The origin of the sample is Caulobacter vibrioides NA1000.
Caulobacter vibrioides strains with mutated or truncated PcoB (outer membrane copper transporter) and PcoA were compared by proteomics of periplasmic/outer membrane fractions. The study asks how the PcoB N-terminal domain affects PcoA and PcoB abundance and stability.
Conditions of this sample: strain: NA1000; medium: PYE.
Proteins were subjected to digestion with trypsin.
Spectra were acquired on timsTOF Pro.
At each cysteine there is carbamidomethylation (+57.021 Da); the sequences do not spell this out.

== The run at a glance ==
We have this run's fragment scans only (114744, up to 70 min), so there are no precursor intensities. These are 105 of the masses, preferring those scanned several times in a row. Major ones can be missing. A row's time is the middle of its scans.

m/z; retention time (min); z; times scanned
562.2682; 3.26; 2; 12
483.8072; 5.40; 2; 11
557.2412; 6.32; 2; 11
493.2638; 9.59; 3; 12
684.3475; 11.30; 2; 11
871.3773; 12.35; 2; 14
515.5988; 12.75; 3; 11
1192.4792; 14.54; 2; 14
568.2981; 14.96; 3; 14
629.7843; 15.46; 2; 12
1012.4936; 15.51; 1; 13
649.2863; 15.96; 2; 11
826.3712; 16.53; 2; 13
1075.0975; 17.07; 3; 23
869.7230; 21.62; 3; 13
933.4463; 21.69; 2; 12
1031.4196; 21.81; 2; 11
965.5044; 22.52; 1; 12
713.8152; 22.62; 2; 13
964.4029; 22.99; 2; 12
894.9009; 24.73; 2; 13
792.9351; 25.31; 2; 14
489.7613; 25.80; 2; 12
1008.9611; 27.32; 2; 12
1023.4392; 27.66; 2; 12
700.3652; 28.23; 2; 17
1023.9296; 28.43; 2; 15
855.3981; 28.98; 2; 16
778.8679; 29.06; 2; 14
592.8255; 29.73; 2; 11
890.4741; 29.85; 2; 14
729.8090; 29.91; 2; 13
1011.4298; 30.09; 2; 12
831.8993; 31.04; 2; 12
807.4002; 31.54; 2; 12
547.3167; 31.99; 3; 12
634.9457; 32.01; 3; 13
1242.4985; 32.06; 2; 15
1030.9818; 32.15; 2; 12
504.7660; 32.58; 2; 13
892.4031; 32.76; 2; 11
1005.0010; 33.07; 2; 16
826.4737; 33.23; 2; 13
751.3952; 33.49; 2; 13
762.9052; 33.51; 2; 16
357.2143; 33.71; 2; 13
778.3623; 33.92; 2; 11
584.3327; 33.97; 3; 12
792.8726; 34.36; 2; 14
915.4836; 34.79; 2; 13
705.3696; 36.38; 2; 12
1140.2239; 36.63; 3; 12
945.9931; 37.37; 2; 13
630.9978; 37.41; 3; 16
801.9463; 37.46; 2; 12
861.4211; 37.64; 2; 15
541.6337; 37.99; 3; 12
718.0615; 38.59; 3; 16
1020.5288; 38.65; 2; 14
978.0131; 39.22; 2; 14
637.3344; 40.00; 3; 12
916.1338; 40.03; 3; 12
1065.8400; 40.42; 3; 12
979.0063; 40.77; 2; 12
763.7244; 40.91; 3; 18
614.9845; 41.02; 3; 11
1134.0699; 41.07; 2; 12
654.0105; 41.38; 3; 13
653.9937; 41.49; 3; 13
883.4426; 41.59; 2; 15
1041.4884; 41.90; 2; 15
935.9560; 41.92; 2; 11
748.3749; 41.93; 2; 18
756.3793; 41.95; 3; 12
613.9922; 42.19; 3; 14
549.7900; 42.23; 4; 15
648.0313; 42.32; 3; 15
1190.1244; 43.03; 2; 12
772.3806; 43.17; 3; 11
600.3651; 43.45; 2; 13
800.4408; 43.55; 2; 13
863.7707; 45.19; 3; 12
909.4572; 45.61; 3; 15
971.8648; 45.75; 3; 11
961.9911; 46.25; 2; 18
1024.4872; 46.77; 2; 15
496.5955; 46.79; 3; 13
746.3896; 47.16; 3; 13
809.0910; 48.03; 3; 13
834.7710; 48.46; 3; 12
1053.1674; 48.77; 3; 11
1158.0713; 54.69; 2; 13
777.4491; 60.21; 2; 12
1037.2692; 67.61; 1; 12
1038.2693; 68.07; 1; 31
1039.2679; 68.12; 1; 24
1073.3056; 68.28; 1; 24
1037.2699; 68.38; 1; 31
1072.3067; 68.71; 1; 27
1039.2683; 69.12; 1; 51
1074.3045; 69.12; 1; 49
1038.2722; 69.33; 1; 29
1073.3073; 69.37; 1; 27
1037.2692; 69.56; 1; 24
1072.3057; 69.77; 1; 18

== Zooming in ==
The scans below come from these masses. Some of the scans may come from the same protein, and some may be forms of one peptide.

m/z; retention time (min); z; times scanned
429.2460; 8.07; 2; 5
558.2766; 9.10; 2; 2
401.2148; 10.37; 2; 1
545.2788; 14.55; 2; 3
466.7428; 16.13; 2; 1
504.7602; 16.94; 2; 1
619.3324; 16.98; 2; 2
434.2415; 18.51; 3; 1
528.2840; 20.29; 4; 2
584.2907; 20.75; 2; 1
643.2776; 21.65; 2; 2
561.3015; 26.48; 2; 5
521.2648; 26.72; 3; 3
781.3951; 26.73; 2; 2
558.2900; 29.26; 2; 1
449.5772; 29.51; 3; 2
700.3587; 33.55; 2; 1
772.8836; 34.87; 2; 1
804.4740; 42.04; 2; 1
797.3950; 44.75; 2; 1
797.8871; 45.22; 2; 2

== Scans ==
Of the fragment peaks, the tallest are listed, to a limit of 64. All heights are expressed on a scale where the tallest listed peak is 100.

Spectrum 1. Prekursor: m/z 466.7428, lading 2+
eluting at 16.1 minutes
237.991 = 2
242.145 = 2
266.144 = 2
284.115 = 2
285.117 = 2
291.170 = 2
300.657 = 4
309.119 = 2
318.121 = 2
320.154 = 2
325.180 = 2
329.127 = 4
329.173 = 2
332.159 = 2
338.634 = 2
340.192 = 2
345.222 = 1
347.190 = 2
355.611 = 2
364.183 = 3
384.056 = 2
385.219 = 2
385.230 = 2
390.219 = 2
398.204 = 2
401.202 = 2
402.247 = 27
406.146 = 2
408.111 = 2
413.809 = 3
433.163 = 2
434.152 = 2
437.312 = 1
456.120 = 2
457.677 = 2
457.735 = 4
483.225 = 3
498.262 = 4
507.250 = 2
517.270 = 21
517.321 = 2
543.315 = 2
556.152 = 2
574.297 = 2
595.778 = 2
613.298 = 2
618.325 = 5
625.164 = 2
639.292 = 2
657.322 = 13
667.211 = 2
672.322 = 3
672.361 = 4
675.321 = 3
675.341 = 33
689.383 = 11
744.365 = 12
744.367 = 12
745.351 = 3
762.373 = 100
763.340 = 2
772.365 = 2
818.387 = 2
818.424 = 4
Peaks accounted for: y3 +GLR = 345.222, y4 +G = 402.247, y5 +D = 517.270, y6 +T = 618.325, y7 +G = 675.341, y8 +S = 762.373, y4-NH3 = 385.219, y6-H2O^2+ = 300.657, y7-H2O = 657.322, y7-H2O^2+ = 329.173, y8-H2O = 744.365, y8-NH3 = 745.351, b5-H2O = 398.204, p-H2O^2+ = 457.735
Proposed sequence: GISGTDGGLR - very high
From: CHASE2 membrane receptor (CCNA_00635, A0A0H3C5X1)

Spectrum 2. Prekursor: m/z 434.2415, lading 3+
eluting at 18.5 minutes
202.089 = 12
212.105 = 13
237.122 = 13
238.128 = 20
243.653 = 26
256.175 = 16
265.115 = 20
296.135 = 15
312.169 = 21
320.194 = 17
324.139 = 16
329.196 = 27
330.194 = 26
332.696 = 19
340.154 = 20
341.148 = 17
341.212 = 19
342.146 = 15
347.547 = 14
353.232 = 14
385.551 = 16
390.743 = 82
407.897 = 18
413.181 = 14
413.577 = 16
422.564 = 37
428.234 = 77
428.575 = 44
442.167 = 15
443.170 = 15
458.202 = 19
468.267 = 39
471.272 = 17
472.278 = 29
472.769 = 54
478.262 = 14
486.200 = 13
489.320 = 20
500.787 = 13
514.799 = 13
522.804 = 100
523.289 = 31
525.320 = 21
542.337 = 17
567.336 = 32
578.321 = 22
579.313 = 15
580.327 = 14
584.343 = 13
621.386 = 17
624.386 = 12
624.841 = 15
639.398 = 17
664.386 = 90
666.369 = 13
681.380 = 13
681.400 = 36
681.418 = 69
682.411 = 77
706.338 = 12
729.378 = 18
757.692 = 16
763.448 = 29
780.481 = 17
Peaks accounted for: y3 +PGR = 329.196, y6 +PVR = 681.418, y6^2+ = 341.212, y7 +V = 780.481, y7^2+ = 390.743, y8^2+ +Y = 472.278, y9^2+ +T = 522.804, y3-NH3 = 312.169, y4-NH3 = 468.267, y5-NH3 = 567.336, y6-NH3 = 664.386, y6-NH3^2+ = 332.696, y7-NH3 = 763.448, y10-NH3^2+ = 578.321, b3-NH3 = 341.148, b8-NH3^2+ = 478.262, p-H2O^3+ = 428.234, p-NH3^3+ = 428.575, internal-VR = 256.175, internal-PVR = 353.232
Proposed sequence: QQTYVPVRPGR - very high
From: CHASE2 membrane receptor (CCNA_00635, A0A0H3C5X1)

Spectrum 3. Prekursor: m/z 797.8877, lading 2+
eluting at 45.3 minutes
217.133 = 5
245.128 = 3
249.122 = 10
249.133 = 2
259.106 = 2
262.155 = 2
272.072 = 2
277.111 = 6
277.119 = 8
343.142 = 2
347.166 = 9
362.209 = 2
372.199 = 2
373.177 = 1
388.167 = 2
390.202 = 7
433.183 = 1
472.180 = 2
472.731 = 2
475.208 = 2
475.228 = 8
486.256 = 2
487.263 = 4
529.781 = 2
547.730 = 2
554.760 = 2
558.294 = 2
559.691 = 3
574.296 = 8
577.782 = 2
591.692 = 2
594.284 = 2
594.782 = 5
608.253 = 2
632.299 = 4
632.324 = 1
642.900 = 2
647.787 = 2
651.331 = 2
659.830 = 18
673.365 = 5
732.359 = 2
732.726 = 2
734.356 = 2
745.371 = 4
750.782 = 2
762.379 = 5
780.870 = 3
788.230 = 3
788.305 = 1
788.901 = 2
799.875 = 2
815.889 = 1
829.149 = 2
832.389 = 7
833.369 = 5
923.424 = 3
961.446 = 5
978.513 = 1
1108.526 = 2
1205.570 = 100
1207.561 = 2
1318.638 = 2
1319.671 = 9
Peaks accounted for: y3 +N(+0.98)GR = 347.166, y4 +Q = 475.228, y5 +V = 574.296, y6 +V = 673.365, y8 +QC = 961.446, y9 +F = 1108.526, y9^2+ = 554.760, y10 +P = 1205.570, y11 +L = 1318.638, y11^2+ = 659.830, b2 +EF = 277.119, b3 +L = 390.202, b4 +P = 487.263, b6 +FQ = 762.379, y10-NH3^2+ = 594.782, y11-NH3^2+ = 651.331, b2-H2O = 259.106, a2 = 249.122, a3 = 362.209, internal-PF-CO = 217.133, internal-PF = 245.128, internal-QCV = 388.167
Proposed sequence: EFLPFQCVVQN(+0.98)GR - high
From: CHASE2 membrane receptor (CCNA_00635, A0A0H3C5X1)

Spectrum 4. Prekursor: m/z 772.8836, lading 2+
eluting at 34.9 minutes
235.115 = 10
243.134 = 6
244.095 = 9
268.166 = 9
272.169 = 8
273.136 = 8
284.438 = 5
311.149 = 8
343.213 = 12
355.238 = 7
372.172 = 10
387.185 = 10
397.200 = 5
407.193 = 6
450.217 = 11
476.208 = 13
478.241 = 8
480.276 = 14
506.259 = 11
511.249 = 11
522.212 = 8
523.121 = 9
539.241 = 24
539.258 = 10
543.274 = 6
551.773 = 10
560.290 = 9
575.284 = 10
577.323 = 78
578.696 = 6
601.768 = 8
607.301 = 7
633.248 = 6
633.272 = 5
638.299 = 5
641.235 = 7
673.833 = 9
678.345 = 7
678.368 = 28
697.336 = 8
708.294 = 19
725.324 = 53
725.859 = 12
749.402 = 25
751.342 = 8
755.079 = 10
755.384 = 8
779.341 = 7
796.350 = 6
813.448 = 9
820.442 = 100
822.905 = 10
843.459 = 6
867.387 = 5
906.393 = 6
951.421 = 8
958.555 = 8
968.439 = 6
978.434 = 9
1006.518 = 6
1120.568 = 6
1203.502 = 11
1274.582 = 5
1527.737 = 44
Peaks accounted for: y2 +PR = 272.169, y3 +A = 343.213, y4 +H = 480.276, y5 +P = 577.323, y6 +T = 678.368, y7 +A = 749.402, y8 +A = 820.442, y9 +W = 1006.518, y10 +N = 1120.568, b5 = 539.241, b6 +W = 725.324, b7 +A = 796.350, b8 +A = 867.387, b9 +T = 968.439, y5-NH3 = 560.290, y10-H2O^2+ = 551.773, b4-H2O = 407.193, b5-NH3 = 522.212, b6-NH3 = 708.294, b7-NH3 = 779.341, b9-NH3 = 951.421, a3 = 268.166, a5 = 511.249, internal-LE = 243.134
Proposed sequence: (-17.03)-QALENWAATPHAPR - very high
From: CHASE2 membrane receptor (CCNA_00635, A0A0H3C5X1)

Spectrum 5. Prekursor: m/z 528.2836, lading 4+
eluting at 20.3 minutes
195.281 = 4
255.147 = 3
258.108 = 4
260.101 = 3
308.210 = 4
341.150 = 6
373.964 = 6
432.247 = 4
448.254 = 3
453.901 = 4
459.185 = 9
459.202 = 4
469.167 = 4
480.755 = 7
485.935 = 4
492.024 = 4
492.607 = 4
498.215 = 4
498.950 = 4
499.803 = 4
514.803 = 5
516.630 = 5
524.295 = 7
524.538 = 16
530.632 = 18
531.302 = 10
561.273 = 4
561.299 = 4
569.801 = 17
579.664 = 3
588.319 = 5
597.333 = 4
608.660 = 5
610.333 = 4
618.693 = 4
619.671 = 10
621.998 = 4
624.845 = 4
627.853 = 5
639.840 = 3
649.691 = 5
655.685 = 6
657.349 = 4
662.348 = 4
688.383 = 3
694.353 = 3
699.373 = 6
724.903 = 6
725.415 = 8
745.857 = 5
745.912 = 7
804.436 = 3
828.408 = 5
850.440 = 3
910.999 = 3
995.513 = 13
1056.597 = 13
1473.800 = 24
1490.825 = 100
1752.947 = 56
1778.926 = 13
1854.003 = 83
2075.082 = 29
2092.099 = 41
Peaks accounted for: y7 = 699.373, y8 +E = 828.408, y11^2+ +PGR = 569.801, y14 +PVR = 1490.825, y14^2+ = 745.912, y15^3+ +V = 530.632, y16 +Y = 1752.947, y17 +T = 1854.003, y2-NH3 = 255.147, y13-H2O^2+ = 688.383, y14-NH3 = 1473.800, b3-NH3 = 341.150
Proposed sequence: QQTYVPVRPGREPTASAPR - high
From: CHASE2 membrane receptor (CCNA_00635, A0A0H3C5X1)

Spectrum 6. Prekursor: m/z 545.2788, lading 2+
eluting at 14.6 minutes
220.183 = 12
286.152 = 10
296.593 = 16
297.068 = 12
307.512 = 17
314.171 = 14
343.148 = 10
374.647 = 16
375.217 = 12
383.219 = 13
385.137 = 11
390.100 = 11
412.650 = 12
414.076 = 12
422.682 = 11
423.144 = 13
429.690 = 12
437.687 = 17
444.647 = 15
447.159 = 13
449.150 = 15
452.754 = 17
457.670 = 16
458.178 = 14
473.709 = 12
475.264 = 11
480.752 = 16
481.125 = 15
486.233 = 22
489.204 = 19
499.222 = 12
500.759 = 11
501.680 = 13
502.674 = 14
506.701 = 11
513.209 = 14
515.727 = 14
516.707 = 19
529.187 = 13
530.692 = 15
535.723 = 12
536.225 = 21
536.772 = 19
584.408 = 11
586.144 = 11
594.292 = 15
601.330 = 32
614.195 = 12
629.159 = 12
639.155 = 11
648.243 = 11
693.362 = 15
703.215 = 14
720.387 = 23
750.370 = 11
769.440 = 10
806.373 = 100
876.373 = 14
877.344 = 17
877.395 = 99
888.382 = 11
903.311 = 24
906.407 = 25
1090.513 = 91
Peaks accounted for: -
Proposed sequence: unassigned

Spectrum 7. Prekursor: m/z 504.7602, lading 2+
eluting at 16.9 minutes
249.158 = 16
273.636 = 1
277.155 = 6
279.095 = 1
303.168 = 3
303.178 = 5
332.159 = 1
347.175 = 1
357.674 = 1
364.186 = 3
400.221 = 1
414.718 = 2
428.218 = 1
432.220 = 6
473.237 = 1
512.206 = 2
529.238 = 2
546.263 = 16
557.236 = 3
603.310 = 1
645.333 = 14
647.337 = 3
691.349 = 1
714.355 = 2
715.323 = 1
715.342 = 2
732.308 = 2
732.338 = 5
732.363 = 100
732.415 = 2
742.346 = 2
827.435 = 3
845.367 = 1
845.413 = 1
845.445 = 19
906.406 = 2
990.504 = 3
Peaks accounted for: y2 +QR = 303.178, y3 +E = 432.220, y4 +N = 546.263, y4^2+ = 273.636, y5 +V = 645.333, y6 +S = 732.363, y7 +L = 845.445, b2 +YL = 277.155, b3 +S = 364.186, y4-NH3 = 529.238, y6-H2O = 714.355, y6-NH3 = 715.342, y7-H2O = 827.435, y7-NH3^2+ = 414.718, a2 = 249.158
Proposed sequence: YLSVNEQR - very high
From: LptE superfamily protein (CCNA_03866, A0A0H3CG81)

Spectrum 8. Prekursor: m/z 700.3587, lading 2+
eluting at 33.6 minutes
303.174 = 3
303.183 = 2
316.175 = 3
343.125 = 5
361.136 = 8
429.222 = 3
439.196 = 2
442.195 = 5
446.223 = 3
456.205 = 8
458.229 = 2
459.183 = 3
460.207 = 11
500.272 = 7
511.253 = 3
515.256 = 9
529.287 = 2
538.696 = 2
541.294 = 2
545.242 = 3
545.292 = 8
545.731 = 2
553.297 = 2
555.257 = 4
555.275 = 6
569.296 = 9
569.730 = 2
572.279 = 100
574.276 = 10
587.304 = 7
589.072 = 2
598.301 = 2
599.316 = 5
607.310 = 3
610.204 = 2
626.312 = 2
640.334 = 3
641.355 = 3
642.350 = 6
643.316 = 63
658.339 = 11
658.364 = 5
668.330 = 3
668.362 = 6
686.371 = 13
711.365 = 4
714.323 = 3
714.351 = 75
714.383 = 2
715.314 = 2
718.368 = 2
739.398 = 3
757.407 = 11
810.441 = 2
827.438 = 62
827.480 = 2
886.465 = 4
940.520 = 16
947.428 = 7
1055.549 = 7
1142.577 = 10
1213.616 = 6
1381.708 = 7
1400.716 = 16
Peaks accounted for: y3 +AGR = 303.174, y5 +PD = 515.256, y6 +G = 572.279, y7 +A = 643.316, y8 +A = 714.351, y9 +L = 827.438, y10 +I = 940.520, y11 +D = 1055.549, y12 +S = 1142.577, y13 +A = 1213.616, y13^2+ = 607.310, b5 = 460.207, b7 +IL = 686.371, b8 +A = 757.407, y6-NH3 = 555.257, y13-H2O^2+ = 598.301, b5-H2O = 442.195, b6-H2O = 555.275, b7-H2O = 668.362, b8-H2O = 739.398, b9-H2O = 810.441, internal-SASD = 361.136
Proposed sequence: VSASDILAAGPDAGR - very high
From: CHASE2 membrane receptor (CCNA_00635, A0A0H3C5X1)

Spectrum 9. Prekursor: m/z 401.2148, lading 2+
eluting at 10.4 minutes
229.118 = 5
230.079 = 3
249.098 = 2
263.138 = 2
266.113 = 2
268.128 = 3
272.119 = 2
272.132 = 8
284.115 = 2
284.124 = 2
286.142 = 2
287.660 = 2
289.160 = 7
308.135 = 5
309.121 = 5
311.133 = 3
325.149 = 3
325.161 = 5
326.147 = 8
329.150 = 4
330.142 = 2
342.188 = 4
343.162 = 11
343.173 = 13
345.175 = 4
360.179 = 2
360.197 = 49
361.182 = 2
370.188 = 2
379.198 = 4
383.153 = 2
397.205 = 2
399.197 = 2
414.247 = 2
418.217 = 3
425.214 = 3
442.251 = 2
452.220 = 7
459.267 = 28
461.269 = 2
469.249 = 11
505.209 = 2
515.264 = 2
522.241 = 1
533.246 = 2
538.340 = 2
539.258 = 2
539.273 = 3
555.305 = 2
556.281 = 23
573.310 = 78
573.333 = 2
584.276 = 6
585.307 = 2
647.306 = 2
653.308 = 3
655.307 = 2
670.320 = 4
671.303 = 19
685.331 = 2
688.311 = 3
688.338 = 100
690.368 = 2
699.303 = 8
Peaks accounted for: y2 +NR = 289.160, y3 +A = 360.197, y4 +V = 459.267, y5 +N = 573.310, y6 +D = 688.338, b2 +LD = 229.118, b3 +N = 343.162, y2-NH3 = 272.132, y3-H2O = 342.188, y3-NH3 = 343.173, y5-NH3 = 556.281, y6-H2O = 670.320, b3-H2O = 325.149, internal-DN = 230.079, internal-NVAN = 399.197
Proposed sequence: LDNVANR - very high
From: LptE superfamily protein (CCNA_03866, A0A0H3CG81)

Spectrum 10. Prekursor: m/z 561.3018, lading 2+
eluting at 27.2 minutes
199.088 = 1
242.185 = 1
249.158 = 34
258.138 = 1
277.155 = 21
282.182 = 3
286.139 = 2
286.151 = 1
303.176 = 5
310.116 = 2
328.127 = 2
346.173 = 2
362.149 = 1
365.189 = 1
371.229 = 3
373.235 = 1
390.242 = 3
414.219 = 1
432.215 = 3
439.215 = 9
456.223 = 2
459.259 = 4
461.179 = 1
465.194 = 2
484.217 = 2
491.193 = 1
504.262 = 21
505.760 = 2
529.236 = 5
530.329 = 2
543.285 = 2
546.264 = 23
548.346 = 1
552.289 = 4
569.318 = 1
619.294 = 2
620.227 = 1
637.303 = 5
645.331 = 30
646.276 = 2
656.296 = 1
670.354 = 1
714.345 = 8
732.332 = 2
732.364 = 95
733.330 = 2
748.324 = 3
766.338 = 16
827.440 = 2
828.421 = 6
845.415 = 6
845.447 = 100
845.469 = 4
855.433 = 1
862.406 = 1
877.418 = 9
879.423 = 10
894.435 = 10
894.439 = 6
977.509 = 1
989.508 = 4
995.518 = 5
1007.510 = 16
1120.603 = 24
Relative to scan 7, this peptide measures about 113.08 Da heavier. Recurring here: that scan's y2, y4, y5, y6 and y7. Shifted by that mass: that scan's b2 to 390.242 (b3 here).
Peaks accounted for: y2 +QR = 303.176, y4 +NE = 546.264, y5 +V = 645.331, y6 +S = 732.364, y7 +L = 845.447, b2 +LY = 277.155, b3 +L = 390.242, y2-NH3 = 286.151, y4-NH3 = 529.236, y7-H2O = 827.440, y7-NH3 = 828.421, y7-H2O^2+ = 414.219, b4-H2O = 459.259, a2 = 249.158
Proposed sequence: LYLSVNEQR - very high
From: LptE superfamily protein (CCNA_03866, A0A0H3CG81)

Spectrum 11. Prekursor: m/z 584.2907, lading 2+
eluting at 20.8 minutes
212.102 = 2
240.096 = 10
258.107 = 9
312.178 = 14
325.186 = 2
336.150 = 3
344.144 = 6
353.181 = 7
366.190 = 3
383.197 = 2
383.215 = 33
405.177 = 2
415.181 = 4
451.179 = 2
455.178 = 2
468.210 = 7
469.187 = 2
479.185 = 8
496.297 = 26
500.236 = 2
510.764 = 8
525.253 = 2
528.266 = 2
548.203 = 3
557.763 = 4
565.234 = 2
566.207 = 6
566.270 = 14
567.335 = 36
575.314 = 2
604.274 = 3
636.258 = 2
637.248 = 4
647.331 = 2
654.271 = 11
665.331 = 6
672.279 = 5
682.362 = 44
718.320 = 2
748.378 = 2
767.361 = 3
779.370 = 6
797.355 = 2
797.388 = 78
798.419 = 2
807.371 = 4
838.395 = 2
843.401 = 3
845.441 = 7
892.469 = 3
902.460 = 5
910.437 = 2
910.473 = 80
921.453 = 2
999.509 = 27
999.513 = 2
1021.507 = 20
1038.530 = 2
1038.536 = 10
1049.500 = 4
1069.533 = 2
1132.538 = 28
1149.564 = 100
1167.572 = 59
Peaks accounted for: y2 +HR = 312.178, y3 +A = 383.215, y4 +L = 496.297, y5 +A = 567.335, y6 +D = 682.362, y7 +D = 797.388, y8 +L = 910.473, y9 +Q = 1038.530, b2 +EQ = 258.107, b6 = 672.279, y3-NH3 = 366.190, y6-NH3 = 665.331, y8-H2O = 892.469, y9-NH3 = 1021.507, y9-H2O^2+ = 510.764, b2-H2O = 240.096, b3-H2O = 353.181, b4-H2O = 468.210, b4-NH3 = 469.187, b6-H2O = 654.271, b7-H2O = 767.361, b8-H2O = 838.395, p = 1167.572, internal-LDD = 344.144, internal-LDDA = 415.181
Proposed sequence: EQLDDALAHR - very high
From: LptE superfamily protein (CCNA_03866, A0A0H3CG81)

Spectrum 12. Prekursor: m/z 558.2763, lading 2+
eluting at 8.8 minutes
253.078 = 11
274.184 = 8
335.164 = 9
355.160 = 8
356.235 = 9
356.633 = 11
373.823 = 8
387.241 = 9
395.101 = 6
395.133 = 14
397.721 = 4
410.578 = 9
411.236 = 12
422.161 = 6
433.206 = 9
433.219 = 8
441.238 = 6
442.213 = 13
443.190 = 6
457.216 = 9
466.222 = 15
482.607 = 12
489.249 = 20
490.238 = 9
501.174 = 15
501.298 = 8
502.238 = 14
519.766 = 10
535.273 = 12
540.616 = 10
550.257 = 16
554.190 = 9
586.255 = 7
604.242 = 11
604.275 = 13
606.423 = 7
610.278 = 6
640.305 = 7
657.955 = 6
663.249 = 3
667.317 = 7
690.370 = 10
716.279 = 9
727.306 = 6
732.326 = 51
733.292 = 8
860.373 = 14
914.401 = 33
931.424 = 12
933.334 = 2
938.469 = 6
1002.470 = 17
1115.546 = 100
Peaks accounted for: y4 = 489.249, y5 +D = 604.275, y6 +Q = 732.326, y7 +Q = 860.373, y8 +A = 931.424, y8^2+ = 466.222, y9 +A = 1002.470, y5-H2O = 586.255, y8-NH3 = 914.401, y8-H2O^2+ = 457.216, b6-NH3 = 610.278, b7-NH3 = 667.317, internal-AQQD = 443.190
Proposed sequence: IAAQQDGQER - very high
From: LptE superfamily protein (CCNA_03866, A0A0H3CG81)

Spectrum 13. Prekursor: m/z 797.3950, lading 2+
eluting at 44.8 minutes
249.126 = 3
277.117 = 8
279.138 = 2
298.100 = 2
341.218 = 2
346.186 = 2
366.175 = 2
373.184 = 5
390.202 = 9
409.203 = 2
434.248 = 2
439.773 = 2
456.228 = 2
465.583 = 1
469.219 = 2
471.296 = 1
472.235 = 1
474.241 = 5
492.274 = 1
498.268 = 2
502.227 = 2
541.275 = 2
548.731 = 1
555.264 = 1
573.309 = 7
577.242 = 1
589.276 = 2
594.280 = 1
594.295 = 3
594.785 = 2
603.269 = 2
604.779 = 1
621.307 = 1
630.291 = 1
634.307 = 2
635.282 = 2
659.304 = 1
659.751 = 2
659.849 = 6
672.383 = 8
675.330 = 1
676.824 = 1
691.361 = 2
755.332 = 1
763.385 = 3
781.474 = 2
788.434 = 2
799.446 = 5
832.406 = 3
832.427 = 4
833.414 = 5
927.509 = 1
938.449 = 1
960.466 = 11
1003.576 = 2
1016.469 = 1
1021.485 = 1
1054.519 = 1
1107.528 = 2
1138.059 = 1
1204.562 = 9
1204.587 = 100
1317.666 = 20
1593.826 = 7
Against scan 3, the neutral mass is about 0.99 Da lighter. The peaks in common include scan 3's b2 and b3. Shifted by that mass: scan 3's y3 to 346.186, y4 to 474.241, y5 to 573.309, y6 to 672.383, y8 to 960.466.
Peaks accounted for: y3 +NGR = 346.186, y4 +Q = 474.241, y5 +V = 573.309, y6 +V = 672.383, y7 +C = 832.406, y8 +Q = 960.466, y9 +F = 1107.528, y10 +P = 1204.587, y11 +L = 1317.666, b2 +EF = 277.117, b3 +L = 390.202, b8 = 1021.485, y4-H2O = 456.228, y10-NH3^2+ = 594.280, a2 = 249.126, internal-PFQ = 373.184
Proposed sequence: EFLPFQCVVQNGR - very high
From: CHASE2 membrane receptor (CCNA_00635, A0A0H3C5X1)

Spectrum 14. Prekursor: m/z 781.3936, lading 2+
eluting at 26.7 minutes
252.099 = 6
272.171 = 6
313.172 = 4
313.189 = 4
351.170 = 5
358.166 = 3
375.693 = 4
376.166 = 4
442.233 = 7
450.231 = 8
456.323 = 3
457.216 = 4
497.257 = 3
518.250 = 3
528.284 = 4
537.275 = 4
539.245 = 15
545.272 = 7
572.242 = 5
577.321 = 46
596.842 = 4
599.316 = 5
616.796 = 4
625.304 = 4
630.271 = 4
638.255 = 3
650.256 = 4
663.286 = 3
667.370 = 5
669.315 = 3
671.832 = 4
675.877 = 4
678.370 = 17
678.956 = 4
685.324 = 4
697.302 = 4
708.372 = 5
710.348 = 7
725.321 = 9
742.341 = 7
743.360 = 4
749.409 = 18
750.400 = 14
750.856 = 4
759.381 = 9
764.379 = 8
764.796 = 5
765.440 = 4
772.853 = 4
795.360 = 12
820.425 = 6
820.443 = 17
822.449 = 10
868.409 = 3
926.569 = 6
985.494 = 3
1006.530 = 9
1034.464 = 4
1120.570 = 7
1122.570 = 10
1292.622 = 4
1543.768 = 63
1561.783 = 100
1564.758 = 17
Against scan 4, the neutral mass is about 17.02 Da heavier. Recurring here: that scan's y2, y5, y6, y7, y8, y9 and y10. Moved by the same mass: scan 4's b6 to 742.341.
Peaks accounted for: y2 +PR = 272.171, y5 +PHA = 577.321, y6 +T = 678.370, y7 +A = 749.409, y8 +A = 820.443, y9 +W = 1006.530, y10 +N = 1120.570, y11^2+ +E = 625.304, b3 +QAL = 313.189, b4 +E = 442.233, b6 +NW = 742.341, y11-NH3^2+ = 616.796, y13-H2O^2+ = 708.372, b5-NH3 = 539.245, b6-NH3 = 725.321, b13-H2O^2+ = 685.324, p = 1561.783
Proposed sequence: QALENWAATPHAPR - very high
From: CHASE2 membrane receptor (CCNA_00635, A0A0H3C5X1)

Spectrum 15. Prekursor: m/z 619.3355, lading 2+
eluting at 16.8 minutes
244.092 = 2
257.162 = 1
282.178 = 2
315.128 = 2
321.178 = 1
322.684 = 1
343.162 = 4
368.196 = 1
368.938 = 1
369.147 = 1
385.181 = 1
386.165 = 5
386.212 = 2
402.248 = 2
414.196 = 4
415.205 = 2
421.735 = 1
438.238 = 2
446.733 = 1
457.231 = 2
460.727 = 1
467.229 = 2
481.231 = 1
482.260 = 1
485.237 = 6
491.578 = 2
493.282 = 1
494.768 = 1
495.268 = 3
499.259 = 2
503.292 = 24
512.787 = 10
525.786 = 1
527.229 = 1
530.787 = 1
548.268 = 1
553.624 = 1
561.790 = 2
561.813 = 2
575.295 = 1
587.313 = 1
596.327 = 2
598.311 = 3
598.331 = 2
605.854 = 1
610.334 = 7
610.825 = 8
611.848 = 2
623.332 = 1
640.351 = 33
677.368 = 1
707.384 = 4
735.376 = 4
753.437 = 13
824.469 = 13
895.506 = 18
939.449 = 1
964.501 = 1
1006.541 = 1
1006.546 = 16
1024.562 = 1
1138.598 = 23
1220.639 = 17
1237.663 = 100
Peaks accounted for: y4 = 402.248, y5 +T = 503.292, y6 +H = 640.351, y7 +L = 753.437, y8 +A = 824.469, y9 +A = 895.506, y11 +DQ = 1138.598, b3 +VDQ = 343.162, b4 +A = 414.196, b5 +A = 485.237, b6 +L = 598.311, b7 +H = 735.376, b7^2+ = 368.196, b10 +TAG = 964.501, y2-NH3 = 257.162, y6-NH3 = 623.332, y10-NH3 = 1006.541, b5-H2O = 467.229, a7 = 707.384, p-H2O^2+ = 610.334, p-NH3^2+ = 610.825, p = 1237.663, internal-DQ = 244.092, internal-DQA = 315.128, internal-DQAA = 386.165
Proposed sequence: VDQAALHTAGVR - very high
From: PTS system, N-acetylglucosamine-specific IIBC component (CCNA_00458, A0A0H3C5G3)

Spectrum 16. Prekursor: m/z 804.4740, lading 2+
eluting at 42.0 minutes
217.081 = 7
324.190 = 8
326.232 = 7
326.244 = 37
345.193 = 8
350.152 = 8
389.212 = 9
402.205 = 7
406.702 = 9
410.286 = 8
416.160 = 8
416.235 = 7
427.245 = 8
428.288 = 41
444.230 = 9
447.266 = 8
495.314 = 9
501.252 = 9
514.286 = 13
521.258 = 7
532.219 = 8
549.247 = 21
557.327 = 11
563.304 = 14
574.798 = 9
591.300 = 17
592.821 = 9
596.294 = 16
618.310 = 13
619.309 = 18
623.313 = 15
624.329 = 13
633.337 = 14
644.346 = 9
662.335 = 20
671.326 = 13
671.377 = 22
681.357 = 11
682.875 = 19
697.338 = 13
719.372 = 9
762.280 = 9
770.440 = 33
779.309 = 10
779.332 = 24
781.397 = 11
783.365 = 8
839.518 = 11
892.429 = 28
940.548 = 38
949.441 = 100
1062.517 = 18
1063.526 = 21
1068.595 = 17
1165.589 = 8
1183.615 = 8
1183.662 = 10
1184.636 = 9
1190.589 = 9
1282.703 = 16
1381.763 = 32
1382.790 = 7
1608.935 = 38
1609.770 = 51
Peaks accounted for: y4 = 428.288, y5 +E = 557.327, y6 +N = 671.377, y7 +V = 770.440, y9 +GL = 940.548, y10 +Q = 1068.595, y11 +D = 1183.615, y12 +V = 1282.703, y13 +V = 1381.763, b3 +LIV = 326.244, y12-NH3^2+ = 633.337, y13-NH3^2+ = 682.875
Proposed sequence: LIVVDQGLVNEPALK - very high
From: PTS system, N-acetylglucosamine-specific IIBC component (CCNA_00458, A0A0H3C5G3)

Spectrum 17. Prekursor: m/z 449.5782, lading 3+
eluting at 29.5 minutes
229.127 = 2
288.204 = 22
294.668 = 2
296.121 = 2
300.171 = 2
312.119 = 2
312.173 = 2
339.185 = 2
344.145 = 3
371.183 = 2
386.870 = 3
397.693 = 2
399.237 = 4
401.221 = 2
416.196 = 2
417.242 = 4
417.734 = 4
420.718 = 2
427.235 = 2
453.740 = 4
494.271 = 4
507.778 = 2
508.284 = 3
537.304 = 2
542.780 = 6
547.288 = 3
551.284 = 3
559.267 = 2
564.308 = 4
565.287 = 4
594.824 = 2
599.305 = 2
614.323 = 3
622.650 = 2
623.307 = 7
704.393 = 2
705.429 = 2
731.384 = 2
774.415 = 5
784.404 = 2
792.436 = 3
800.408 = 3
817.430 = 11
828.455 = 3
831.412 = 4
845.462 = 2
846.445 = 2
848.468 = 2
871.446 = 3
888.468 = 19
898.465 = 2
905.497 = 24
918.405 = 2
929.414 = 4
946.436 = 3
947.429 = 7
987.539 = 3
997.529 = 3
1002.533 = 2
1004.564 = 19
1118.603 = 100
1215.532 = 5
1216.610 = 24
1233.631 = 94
Against scan 9, this peptide measures about 545.30 Da heavier. Shifted by that mass: that scan's y3 to 905.497 (y7 here), y4 to 1004.564 (y8 here), y5 to 1118.603 (y9 here), y6 to 1233.631 (y10 here).
Peaks accounted for: y2 +LR = 288.204, y3 +E = 417.242, y4 +F = 564.308, y6^2+ +NR = 417.734, y7 +A = 905.497, y8 +V = 1004.564, y9 +N = 1118.603, y10 +D = 1233.631, y3-H2O = 399.237, y4-NH3 = 547.288, y6-NH3 = 817.430, y7-NH3 = 888.468, y8-NH3 = 987.539, y8-NH3^2+ = 494.271, y9-NH3^2+ = 551.284, y10-NH3 = 1216.610
Proposed sequence: LDNVANRFELR - very high
From: LptE superfamily protein (CCNA_03866, A0A0H3CG81)

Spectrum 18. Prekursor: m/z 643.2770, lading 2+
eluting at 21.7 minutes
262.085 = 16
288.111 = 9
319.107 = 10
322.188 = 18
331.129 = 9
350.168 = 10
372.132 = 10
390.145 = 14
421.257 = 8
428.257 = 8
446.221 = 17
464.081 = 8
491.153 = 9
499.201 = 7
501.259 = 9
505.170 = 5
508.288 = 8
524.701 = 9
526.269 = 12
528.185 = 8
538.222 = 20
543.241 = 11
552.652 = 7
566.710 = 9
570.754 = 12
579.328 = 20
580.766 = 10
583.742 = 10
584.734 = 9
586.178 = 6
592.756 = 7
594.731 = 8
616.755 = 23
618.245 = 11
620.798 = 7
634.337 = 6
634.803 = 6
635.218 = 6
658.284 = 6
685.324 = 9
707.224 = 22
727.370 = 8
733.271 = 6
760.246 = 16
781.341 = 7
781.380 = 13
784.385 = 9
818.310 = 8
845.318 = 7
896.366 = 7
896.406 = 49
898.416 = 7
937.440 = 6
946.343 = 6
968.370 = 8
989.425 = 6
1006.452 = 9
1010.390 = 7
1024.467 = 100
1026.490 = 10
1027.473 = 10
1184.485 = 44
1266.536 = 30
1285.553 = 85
Peaks accounted for: y2 +FR = 322.188, y3 +V = 421.257, y4 +S = 508.288, y5 +A = 579.328, y7 +SD = 781.380, y8 +D = 896.406, y10 +GA = 1024.467, y11 +C = 1184.485, y11^2+ = 592.756, b2 +TC = 262.085, b3 +G = 319.107, b4 +A = 390.145, b5 +D = 505.170, b7 +SD = 707.224, y10-H2O = 1006.452, y11-H2O^2+ = 583.742, b4-H2O = 372.132, b8-H2O = 760.246, b10-H2O = 946.343, p = 1285.553
Proposed sequence: TCGADSDASVFR - very high
From: CHASE2 membrane receptor (CCNA_00635, A0A0H3C5X1)

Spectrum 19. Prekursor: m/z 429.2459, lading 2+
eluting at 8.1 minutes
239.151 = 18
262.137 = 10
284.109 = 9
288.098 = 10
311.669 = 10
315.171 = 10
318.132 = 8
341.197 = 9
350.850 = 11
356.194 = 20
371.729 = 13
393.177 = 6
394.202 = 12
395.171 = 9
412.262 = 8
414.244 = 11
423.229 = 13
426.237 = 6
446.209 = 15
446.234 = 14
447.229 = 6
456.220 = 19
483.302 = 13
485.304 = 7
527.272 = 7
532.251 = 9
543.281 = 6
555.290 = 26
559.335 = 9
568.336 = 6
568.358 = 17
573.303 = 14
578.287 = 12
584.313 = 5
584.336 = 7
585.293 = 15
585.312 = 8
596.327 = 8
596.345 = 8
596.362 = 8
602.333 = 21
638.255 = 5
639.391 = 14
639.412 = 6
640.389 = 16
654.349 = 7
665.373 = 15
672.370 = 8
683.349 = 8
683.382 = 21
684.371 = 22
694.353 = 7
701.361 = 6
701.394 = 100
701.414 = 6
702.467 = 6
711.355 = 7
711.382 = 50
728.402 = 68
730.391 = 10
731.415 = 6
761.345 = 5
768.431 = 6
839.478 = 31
Peaks accounted for: y2 +DK = 262.137, y5 +RPS = 602.333, y6 +V = 701.394, b4 = 412.262, b6 +PS = 596.345, b7 +D = 711.382, b7^2+ = 356.194, y5-H2O = 584.313, y5-NH3 = 585.293, y6-H2O = 683.382, y6-NH3 = 684.371, b7-NH3 = 694.353, a6 = 568.358, internal-RPSD = 456.220
Proposed sequence: GVVRPSDK - high
From: PTS system, N-acetylglucosamine-specific IIBC component (CCNA_00458, A0A0H3C5G3)

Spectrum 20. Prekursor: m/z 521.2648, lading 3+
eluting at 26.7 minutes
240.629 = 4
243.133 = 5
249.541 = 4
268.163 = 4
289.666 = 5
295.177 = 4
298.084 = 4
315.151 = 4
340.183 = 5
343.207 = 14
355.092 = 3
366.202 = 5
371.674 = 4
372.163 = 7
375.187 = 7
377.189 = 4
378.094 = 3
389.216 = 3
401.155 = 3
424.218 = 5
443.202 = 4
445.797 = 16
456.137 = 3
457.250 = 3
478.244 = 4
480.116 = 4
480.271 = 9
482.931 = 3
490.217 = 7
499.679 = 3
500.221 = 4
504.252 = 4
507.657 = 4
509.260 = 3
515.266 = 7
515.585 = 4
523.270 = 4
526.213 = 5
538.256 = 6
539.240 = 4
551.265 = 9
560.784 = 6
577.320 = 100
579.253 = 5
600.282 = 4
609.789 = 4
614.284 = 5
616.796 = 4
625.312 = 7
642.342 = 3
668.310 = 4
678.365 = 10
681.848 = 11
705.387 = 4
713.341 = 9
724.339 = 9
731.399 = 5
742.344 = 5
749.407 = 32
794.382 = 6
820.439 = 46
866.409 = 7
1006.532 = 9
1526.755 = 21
The same neutral mass as scan 14, at another charge and at about the same time. The peaks in common include scan 14's b6, y5, y6, y7, y8, y9 and y11^2+.
Peaks accounted for: y3 +APR = 343.207, y4 +H = 480.271, y5 +P = 577.320, y6 +T = 678.365, y7 +A = 749.407, y8 +A = 820.439, y9 +W = 1006.532, y10^2+ +N = 560.784, y11^2+ +E = 625.312, y12^2+ +L = 681.848, b6 = 742.344, y7-H2O = 731.399, y7-H2O^2+ = 366.202, y11-NH3^2+ = 616.796, b3-H2O = 295.177, b4-H2O = 424.218, b5-H2O = 538.256, b5-NH3 = 539.240, b6-H2O = 724.339, b8-H2O = 866.409, p-H2O^3+ = 515.266, p-NH3^3+ = 515.585, internal-LE = 243.133, internal-NWA = 372.163, internal-NWAA = 443.202
Proposed sequence: QALENWAATPHAPR - very high
From: CHASE2 membrane receptor (CCNA_00635, A0A0H3C5X1)

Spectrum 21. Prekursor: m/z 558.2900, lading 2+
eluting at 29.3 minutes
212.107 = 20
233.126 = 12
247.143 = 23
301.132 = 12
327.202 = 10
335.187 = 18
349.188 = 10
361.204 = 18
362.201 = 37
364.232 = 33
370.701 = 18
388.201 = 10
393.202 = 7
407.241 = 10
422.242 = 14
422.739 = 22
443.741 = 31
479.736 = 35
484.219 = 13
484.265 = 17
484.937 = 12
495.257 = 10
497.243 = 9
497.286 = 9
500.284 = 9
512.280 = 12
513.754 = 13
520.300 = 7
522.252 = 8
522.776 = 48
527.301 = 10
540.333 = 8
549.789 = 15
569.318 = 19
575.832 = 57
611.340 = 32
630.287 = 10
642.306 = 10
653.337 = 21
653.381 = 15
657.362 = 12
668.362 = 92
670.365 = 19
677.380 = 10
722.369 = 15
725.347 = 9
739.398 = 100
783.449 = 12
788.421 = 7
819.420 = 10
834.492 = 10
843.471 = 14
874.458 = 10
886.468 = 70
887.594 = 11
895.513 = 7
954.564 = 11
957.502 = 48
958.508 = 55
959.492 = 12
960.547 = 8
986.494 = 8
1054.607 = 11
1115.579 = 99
Peaks accounted for: y2 +WR = 361.204, y4 +HL = 611.340, y5 +G = 668.362, y6 +A = 739.398, y7 +F = 886.468, y7^2+ = 443.741, y8 +A = 957.502, y9^2+ +S = 522.776, b7 = 642.306, y6-NH3 = 722.369, p = 1115.579, y8 M+1 = 958.508
Proposed sequence: ASAFAGHLWR - very high
From: CHASE2 membrane receptor (CCNA_00635, A0A0H3C5X1)

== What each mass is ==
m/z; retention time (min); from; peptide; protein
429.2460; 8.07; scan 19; GVVRPSDK; PTS system, N-acetylglucosamine-specific IIBC component (A0A0H3C5G3)
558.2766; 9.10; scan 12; IAAQQDGQER; LptE superfamily protein (A0A0H3CG81)
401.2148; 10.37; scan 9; LDNVANR; LptE superfamily protein (A0A0H3CG81)
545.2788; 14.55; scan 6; unassigned; -
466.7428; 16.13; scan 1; GISGTDGGLR; CHASE2 membrane receptor (A0A0H3C5X1)
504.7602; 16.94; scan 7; YLSVNEQR; LptE superfamily protein (A0A0H3CG81)
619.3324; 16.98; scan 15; VDQAALHTAGVR; PTS system, N-acetylglucosamine-specific IIBC component (A0A0H3C5G3)
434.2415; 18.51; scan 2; QQTYVPVRPGR; CHASE2 membrane receptor (A0A0H3C5X1)
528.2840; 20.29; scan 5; QQTYVPVRPGREPTASAPR; CHASE2 membrane receptor (A0A0H3C5X1)
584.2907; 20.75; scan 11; EQLDDALAHR; LptE superfamily protein (A0A0H3CG81)
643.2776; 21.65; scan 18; TCGADSDASVFR; CHASE2 membrane receptor (A0A0H3C5X1)
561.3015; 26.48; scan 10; LYLSVNEQR; LptE superfamily protein (A0A0H3CG81)
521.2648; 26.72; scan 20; QALENWAATPHAPR; CHASE2 membrane receptor (A0A0H3C5X1)
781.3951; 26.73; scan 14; QALENWAATPHAPR; CHASE2 membrane receptor (A0A0H3C5X1)
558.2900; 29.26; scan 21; ASAFAGHLWR; CHASE2 membrane receptor (A0A0H3C5X1)
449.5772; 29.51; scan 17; LDNVANRFELR; LptE superfamily protein (A0A0H3CG81)
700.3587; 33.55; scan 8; VSASDILAAGPDAGR; CHASE2 membrane receptor (A0A0H3C5X1)
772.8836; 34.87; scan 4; (-17.03)-QALENWAATPHAPR; CHASE2 membrane receptor (A0A0H3C5X1)
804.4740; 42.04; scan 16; LIVVDQGLVNEPALK; PTS system, N-acetylglucosamine-specific IIBC component (A0A0H3C5G3)
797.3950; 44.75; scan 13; EFLPFQCVVQNGR; CHASE2 membrane receptor (A0A0H3C5X1)
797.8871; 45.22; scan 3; EFLPFQCVVQN(+0.98)GR; CHASE2 membrane receptor (A0A0H3C5X1)

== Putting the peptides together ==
- Scans 1, 2, 3, 4, 5, 8, 13, 14, 18, 20 and 21: 8 peptides of CHASE2 membrane receptor (CCNA_00635, A0A0H3C5X1). These scans cover residues 8-17, 88-106, 150-163, 217-229, 313-324, 326-340 and 380-389 of its 491 residues.
- Scans 7, 9, 10, 11, 12 and 17: 6 peptides of LptE superfamily protein (CCNA_03866, A0A0H3CG81). These scans cover residues 54-63, 72-80, 87-97 and 134-143 of its 166 residues.
- Scans 15, 16 and 19: 3 peptides of PTS system, N-acetylglucosamine-specific IIBC component (CCNA_00458, A0A0H3C5G3). These scans cover residues 445-459, 465-472 and 544-555 of its 584 residues.